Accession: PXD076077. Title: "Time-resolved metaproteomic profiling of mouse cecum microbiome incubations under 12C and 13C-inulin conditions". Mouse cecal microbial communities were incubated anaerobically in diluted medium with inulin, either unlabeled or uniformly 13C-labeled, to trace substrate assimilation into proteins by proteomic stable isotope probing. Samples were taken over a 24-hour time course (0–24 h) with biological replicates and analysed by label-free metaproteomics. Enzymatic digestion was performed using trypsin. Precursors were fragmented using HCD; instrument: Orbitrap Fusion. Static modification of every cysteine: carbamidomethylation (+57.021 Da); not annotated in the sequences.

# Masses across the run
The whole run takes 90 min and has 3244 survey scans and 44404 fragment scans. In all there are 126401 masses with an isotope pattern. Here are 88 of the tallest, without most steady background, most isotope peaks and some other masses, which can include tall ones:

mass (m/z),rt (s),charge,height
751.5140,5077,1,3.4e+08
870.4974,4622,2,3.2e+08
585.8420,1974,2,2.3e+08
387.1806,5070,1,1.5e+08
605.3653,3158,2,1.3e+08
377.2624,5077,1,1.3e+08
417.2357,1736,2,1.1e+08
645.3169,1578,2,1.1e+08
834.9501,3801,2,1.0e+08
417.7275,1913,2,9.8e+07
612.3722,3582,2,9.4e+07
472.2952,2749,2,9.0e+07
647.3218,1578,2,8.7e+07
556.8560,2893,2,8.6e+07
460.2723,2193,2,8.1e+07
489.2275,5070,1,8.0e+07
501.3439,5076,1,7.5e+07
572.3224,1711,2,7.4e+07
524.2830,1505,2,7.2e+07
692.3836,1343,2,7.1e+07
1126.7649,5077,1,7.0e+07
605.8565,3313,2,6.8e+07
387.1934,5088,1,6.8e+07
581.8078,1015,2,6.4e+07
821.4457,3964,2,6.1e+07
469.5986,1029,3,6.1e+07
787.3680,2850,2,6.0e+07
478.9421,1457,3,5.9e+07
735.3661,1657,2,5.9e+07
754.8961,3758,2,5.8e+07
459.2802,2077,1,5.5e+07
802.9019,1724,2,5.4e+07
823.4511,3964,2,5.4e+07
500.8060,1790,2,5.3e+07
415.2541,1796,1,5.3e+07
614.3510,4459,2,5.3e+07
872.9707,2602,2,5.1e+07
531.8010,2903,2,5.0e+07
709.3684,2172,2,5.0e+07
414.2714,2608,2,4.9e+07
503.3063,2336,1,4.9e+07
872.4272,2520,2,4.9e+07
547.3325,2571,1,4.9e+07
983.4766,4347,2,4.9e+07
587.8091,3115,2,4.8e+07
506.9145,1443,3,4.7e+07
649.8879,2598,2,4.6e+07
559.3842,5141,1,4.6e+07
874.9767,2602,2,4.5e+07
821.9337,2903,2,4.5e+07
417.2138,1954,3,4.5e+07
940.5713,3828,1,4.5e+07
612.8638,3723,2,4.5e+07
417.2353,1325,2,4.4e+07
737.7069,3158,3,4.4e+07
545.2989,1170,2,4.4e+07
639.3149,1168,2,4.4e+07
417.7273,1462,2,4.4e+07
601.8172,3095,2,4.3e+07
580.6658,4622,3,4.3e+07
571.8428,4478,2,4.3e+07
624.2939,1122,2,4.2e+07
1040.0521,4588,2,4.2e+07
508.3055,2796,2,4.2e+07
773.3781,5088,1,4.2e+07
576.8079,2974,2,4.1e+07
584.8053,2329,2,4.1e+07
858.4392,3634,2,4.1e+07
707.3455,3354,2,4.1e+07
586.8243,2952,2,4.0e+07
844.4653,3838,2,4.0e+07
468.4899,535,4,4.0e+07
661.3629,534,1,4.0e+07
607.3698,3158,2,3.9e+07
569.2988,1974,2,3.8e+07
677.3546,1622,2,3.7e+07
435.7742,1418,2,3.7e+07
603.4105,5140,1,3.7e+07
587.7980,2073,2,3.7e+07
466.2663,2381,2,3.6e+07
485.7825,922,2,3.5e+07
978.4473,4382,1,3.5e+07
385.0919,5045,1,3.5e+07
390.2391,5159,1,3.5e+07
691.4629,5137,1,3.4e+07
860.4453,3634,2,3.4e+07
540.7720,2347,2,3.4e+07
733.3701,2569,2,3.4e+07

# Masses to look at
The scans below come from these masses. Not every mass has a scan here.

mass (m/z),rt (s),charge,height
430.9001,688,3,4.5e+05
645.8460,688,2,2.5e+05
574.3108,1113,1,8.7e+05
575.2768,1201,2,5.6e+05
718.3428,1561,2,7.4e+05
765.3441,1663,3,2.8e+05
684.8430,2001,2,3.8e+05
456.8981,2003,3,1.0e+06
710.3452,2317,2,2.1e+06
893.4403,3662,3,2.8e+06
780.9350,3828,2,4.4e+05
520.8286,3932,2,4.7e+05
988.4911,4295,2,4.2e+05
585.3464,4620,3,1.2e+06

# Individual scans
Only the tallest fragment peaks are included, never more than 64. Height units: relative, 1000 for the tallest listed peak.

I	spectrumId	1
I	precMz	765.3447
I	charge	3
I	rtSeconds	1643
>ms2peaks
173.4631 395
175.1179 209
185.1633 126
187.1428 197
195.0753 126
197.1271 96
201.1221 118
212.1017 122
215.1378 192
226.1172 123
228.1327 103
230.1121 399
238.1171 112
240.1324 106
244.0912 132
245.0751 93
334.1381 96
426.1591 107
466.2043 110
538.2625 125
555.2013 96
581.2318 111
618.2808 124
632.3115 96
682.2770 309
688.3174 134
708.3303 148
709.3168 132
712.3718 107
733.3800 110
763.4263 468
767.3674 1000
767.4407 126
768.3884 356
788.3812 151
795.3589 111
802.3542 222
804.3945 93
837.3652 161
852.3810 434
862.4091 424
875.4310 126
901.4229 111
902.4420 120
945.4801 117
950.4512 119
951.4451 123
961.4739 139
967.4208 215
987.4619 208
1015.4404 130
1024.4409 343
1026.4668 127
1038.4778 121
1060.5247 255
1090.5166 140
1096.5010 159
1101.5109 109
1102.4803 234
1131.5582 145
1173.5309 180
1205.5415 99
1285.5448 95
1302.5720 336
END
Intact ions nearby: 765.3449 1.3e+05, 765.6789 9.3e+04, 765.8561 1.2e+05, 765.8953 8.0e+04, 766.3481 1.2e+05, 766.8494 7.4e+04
Match: TLHPDNM[Oxidation]AAGPASYGLTDSM[Oxidation]GR
Estimated confidence: near certain
Marked peaks: 175.1179 [y1], 187.1428 [a2], 197.1271 [b2-H2O], 215.1378 [b2], 226.1172 [internal AGP], 466.2043 [y4], 581.2318 [y5], 618.2808 [y6-CH4SO], 682.2770 [y6], 788.3812 [y8-CH4SO], 795.3589 [y7], 852.3810 [y8], 951.4451 [y9-CH4SO], 967.4208 [b9], 1015.4404 [y9], 1024.4409 [b10], 1038.4778 [y10-CH4SO], 1102.4803 [y10]

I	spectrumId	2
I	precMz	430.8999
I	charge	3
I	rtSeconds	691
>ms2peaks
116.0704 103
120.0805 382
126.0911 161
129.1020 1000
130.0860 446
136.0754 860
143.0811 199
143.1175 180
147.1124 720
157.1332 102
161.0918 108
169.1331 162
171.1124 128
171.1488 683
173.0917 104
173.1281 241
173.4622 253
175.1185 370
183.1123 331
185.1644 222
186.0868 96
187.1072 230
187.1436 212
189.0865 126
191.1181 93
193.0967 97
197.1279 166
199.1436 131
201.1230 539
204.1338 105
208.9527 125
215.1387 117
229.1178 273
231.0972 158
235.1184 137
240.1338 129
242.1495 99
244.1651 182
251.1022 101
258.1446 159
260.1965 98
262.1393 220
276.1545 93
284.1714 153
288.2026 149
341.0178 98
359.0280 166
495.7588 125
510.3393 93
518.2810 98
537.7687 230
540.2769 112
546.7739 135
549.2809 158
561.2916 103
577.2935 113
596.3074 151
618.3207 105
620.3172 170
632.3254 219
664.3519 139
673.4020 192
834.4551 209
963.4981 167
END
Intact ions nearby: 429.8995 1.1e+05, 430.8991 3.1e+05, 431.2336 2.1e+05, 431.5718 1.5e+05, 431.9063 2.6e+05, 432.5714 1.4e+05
Match: VVEESTKELEK
Estimated confidence: near certain
Marked peaks: 129.1020 [y1-H2O], 130.0860 [y1-NH3], 147.1124 [y1], 171.1488 [a2], 199.1436 [b2], 258.1446 [y2-H2O], 276.1545 [y2], 518.2810 [y4], 537.7687 [y9-H2O 2+], 546.7739 [y9 2+], 596.3074 [y10 2+], 834.4551 [y7], 963.4981 [y8]

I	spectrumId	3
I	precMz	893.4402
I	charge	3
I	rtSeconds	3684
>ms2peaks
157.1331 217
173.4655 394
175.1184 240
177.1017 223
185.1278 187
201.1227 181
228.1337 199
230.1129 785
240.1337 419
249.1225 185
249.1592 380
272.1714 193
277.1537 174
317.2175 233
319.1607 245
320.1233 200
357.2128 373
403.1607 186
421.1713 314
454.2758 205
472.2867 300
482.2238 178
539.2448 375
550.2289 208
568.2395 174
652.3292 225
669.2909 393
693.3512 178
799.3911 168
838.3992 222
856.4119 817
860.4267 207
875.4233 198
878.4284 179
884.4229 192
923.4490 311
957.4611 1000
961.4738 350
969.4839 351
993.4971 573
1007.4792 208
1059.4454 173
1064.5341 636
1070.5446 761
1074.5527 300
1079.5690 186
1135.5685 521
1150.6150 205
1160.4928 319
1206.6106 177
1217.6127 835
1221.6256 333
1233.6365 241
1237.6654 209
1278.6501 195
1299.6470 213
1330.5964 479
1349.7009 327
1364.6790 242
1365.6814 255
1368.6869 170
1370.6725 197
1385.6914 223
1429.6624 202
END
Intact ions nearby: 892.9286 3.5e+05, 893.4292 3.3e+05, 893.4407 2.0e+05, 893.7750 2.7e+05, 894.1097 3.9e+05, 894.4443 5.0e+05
Match: ALAETDAVTIIGGGDSAAAVNQLGYGDK picked at isotope +1
Estimated confidence: very likely
Marked peaks: 157.1331 [a2], 185.1278 [b2], 319.1607 [y3], 482.2238 [y4], 539.2448 [y5], 652.3292 [y6], 838.3992 [y18-NH3 2+], 993.4971 [y9], 1064.5341 [y10], 1135.5685 [y11], 1206.6106 [y12]

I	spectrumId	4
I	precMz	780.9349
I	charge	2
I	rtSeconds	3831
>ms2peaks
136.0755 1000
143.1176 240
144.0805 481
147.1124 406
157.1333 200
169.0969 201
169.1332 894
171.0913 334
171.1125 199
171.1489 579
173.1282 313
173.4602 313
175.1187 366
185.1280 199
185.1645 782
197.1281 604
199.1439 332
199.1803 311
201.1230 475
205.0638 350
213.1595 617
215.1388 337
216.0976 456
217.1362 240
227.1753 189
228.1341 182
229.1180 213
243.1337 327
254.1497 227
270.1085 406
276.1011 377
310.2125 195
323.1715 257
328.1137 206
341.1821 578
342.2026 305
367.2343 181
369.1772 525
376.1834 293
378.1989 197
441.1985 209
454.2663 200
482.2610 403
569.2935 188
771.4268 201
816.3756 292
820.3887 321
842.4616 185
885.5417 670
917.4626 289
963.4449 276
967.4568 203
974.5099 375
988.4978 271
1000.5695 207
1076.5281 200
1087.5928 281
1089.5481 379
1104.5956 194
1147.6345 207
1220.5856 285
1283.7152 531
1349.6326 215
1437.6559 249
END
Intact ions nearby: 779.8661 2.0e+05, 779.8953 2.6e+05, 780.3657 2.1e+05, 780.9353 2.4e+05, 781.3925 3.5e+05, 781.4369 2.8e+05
Match: VVSQFDPAIILSGSK
Estimated confidence: very likely
Marked peaks: 147.1124 [y1], 171.1489 [a2], 199.1439 [b2], 378.1989 [y4], 885.5417 [y9], 1000.5695 [y10], 1147.6345 [y11]

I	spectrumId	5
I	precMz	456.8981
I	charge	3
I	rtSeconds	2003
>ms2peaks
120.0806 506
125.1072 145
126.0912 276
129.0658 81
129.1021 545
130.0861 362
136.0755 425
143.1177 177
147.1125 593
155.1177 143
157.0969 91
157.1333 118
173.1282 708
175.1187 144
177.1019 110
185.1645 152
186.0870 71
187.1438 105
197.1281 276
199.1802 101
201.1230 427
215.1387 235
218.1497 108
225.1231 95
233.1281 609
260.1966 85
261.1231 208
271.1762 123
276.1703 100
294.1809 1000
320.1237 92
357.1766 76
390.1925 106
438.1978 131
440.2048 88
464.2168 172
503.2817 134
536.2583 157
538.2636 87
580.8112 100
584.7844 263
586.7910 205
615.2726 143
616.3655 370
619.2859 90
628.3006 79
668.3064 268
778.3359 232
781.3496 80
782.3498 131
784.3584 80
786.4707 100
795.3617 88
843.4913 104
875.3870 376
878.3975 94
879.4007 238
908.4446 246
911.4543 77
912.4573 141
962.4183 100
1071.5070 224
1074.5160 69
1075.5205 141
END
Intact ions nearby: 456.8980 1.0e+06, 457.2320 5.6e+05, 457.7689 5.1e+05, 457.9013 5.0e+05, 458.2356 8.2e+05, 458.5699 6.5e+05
Match: LSPYLDRDDFK
Estimated confidence: near certain
Marked peaks: 120.0806 [imm F], 129.1021 [y1-H2O], 130.0861 [y1-NH3], 136.0755 [imm Y], 147.1125 [y1], 173.1282 [a2], 201.1230 [b2], 233.1281 [internal PY-CO], 261.1231 [internal PY], 276.1703 [y2-H2O], 294.1809 [y2], 390.1925 [y9 3+], 536.2583 [y8 2+], 584.7844 [y9 2+], 628.3006 [y10 2+], 778.3359 [y6-NH3], 795.3617 [y6], 908.4446 [y7], 1071.5070 [y8]

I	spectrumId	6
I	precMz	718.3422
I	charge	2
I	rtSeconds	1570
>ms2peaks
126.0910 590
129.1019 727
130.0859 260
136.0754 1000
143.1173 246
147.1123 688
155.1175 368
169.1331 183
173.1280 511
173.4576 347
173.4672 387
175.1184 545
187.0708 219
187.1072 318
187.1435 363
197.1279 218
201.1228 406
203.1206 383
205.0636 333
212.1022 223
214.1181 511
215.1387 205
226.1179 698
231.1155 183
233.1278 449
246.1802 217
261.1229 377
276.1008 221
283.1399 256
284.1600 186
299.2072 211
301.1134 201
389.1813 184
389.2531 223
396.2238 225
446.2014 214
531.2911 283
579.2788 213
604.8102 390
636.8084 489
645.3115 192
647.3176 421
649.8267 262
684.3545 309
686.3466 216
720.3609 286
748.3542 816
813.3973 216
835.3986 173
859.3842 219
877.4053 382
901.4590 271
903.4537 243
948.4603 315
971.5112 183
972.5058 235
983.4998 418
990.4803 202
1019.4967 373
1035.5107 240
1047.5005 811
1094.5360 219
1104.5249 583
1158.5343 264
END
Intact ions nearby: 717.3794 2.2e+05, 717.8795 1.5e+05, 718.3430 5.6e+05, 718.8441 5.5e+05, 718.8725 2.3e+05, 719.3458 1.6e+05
Match: YPQGIEPEEM[Oxidation]VK
Estimated confidence: near certain
Marked peaks: 129.1019 [y1-H2O], 130.0859 [y1-NH3], 136.0754 [imm Y], 147.1123 [y1], 233.1278 [a2], 246.1802 [y2], 261.1229 [b2], 283.1399 [internal PQG], 389.1813 [b3], 396.2238 [internal PQGI], 446.2014 [b4], 579.2788 [y10-H2O 2+], 604.8102 [y11-CH4SO 2+], 636.8084 [y11 2+], 684.3545 [y6-CH4SO], 686.3466 [precursor-CH4SO 2+], 748.3542 [y6], 813.3973 [y7-CH4SO], 859.3842 [y7-H2O], 983.4998 [y9-CH4SO], 990.4803 [y8], 1047.5005 [y9], 1158.5343 [y10-NH3]

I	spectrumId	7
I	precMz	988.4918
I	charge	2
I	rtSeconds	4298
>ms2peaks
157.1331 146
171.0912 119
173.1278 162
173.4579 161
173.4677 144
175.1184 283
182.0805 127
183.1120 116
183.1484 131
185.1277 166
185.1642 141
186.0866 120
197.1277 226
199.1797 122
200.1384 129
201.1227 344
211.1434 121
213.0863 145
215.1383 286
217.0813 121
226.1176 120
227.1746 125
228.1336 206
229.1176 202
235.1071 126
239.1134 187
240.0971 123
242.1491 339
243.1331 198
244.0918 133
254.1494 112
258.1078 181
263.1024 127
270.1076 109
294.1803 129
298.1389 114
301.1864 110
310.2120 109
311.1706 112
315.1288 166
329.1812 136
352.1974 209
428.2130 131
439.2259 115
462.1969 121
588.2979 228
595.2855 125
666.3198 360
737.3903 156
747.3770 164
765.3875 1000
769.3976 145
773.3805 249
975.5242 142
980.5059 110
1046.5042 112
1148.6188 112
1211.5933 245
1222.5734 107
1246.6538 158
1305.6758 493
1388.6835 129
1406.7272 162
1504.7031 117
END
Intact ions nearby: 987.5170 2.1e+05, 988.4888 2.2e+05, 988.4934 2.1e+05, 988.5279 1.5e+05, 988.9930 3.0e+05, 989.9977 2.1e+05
Match: THLQDAVPLTFGQELSGY
Estimated confidence: very likely
Marked peaks: 182.0805 [y1], 239.1134 [b2], 310.2120 [internal VPL], 315.1288 [internal QDA], 352.1974 [b3], 428.2130 [internal LQDA], 462.1969 [internal FGQE], 595.2855 [b5], 666.3198 [b6], 737.3903 [a7], 747.3770 [b7-H2O], 765.3875 [b7], 975.5242 [b9], 1211.5933 [y11]

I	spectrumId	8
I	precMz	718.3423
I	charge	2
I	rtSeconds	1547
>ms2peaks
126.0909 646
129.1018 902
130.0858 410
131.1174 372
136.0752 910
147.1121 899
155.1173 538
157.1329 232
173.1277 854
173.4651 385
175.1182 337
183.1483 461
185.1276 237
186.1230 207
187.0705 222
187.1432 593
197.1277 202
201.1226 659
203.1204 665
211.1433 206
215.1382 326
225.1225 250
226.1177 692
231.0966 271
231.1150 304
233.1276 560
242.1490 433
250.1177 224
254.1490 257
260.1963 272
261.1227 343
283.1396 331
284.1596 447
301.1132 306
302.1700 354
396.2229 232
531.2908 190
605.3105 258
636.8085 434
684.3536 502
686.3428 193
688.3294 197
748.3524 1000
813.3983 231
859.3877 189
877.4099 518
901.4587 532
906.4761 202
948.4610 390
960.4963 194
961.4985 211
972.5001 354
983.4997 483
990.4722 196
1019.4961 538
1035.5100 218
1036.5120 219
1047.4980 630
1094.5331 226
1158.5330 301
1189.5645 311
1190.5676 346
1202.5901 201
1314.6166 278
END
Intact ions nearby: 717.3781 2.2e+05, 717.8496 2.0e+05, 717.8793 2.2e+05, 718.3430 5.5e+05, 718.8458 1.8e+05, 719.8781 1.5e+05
Same precursor as scan 6 and at about the same time. Shared peaks include that scan's b2, y1, y6, y8, y9 and y11 2+.
Match: YPQGIEPEEM[Oxidation]VK
Estimated confidence: near certain
Marked peaks: 129.1018 [y1-H2O], 130.0858 [y1-NH3], 136.0752 [imm Y], 147.1121 [y1], 233.1276 [a2], 261.1227 [b2], 283.1396 [internal PQG], 396.2229 [internal PQGI], 636.8085 [y11 2+], 684.3536 [y6-CH4SO], 686.3428 [precursor-CH4SO 2+], 688.3294 [b6], 748.3524 [y6], 813.3983 [y7-CH4SO], 859.3877 [y7-H2O], 983.4997 [y9-CH4SO], 990.4722 [y8], 1047.4980 [y9], 1158.5330 [y10-NH3]

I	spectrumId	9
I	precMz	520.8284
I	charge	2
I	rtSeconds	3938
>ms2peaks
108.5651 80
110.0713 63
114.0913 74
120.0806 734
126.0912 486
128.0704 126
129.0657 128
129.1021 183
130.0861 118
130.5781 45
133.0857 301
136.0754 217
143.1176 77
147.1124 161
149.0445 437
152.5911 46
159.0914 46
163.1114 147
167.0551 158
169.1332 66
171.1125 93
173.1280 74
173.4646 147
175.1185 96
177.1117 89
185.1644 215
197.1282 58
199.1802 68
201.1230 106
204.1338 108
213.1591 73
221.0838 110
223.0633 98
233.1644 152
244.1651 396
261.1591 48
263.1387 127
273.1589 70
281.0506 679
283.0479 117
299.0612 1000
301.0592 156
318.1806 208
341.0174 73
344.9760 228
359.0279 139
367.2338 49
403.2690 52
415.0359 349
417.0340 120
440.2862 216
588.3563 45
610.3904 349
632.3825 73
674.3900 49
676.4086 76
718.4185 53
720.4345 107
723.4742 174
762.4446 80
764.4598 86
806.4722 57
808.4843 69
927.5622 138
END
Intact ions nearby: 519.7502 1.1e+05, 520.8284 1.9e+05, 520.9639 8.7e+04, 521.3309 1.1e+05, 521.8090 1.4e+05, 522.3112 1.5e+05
Match: LGFLGIPVPK
Estimated confidence: near certain
Marked peaks: 120.0806 [imm F], 129.1021 [y1-H2O], 130.0861 [y1-NH3], 143.1176 [a2], 147.1124 [y1], 171.1125 [b2], 244.1651 [y2], 318.1806 [b3], 367.2338 [internal GIPV], 440.2862 [y4], 610.3904 [y6], 723.4742 [y7], 927.5622 [y9]

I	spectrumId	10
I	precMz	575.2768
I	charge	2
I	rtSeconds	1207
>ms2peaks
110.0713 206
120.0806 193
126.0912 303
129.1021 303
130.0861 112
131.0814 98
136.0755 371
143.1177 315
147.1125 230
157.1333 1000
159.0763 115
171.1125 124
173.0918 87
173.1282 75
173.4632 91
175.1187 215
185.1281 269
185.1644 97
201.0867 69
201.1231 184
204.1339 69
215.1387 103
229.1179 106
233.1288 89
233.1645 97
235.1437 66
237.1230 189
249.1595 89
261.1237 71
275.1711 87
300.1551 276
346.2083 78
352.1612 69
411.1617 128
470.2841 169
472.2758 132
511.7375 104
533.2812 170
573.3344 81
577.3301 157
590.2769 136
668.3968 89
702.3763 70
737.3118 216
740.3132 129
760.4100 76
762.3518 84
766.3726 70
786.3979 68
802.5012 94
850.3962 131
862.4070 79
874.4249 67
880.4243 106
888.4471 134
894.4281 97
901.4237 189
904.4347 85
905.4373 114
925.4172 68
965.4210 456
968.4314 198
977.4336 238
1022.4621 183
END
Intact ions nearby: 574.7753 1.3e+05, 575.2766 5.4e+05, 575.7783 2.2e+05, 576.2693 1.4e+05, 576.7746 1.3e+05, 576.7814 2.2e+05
Match: AIDLM[Oxidation]DEAGAK
Estimated confidence: near certain
Marked peaks: 129.1021 [y1-H2O], 130.0861 [y1-NH3], 147.1125 [y1], 157.1333 [a2], 185.1281 [b2], 201.1231 [y2-NH3], 275.1711 [y3], 300.1551 [b3], 346.2083 [y4], 590.2769 [y6], 737.3118 [y7], 786.3979 [y8-CH4SO], 850.3962 [y8], 901.4237 [y9-CH4SO], 965.4210 [y9]

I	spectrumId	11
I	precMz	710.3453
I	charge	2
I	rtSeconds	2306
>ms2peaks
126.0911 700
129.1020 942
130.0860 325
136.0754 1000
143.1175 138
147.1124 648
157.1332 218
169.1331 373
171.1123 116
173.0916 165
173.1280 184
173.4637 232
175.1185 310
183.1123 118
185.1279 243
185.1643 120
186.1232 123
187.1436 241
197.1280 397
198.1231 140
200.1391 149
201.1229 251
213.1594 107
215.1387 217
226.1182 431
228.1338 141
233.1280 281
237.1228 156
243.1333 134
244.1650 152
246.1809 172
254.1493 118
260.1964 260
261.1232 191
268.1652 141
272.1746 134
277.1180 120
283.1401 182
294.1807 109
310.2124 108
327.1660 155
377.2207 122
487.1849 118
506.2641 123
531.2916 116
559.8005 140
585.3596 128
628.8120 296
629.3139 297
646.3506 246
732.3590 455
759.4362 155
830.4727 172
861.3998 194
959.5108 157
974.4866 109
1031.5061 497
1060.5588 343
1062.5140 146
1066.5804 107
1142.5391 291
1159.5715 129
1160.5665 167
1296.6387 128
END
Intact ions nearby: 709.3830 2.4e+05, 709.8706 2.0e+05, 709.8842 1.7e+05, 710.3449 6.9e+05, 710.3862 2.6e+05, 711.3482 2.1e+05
Relative to scan 6, the neutral mass is about 15.99 Da lighter. The peaks in common include that scan's b2, y1 and y2. Shifted by that mass, divided by the ion's charge: that scan's y6 to 732.3590, y8 to 974.4866, y9 to 1031.5061, y11 2+ to 628.8120.
Match: YPQGIEPEEMVK
Estimated confidence: near certain
Marked peaks: 129.1020 [y1-H2O], 130.0860 [y1-NH3], 136.0754 [imm Y], 147.1124 [y1], 233.1280 [a2], 246.1809 [y2], 261.1232 [b2], 283.1401 [internal PQG], 377.2207 [y3], 487.1849 [internal PEEM], 506.2641 [y4], 628.8120 [y11 2+], 629.3139 [y11 2+ isotope], 732.3590 [y6], 861.3998 [y7], 974.4866 [y8], 1031.5061 [y9], 1142.5391 [y10-NH3], 1159.5715 [y10], 1160.5665 [y10 isotope]

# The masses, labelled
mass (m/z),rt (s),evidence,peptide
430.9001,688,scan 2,VVEESTKELEK
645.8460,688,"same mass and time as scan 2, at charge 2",VVEESTKELEK
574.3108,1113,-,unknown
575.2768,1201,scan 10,AIDLM[Oxidation]DEAGAK
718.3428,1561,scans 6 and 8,YPQGIEPEEM[Oxidation]VK
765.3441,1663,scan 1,TLHPDNM[Oxidation]AAGPASYGLTDSM[Oxidation]GR
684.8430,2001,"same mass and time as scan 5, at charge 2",LSPYLDRDDFK
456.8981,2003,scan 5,LSPYLDRDDFK
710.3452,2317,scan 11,YPQGIEPEEMVK
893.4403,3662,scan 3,ALAETDAVTIIGGGDSAAAVNQLGYGDK picked at isotope +1
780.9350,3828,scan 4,VVSQFDPAIILSGSK
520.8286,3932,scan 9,LGFLGIPVPK
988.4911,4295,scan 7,THLQDAVPLTFGQELSGY
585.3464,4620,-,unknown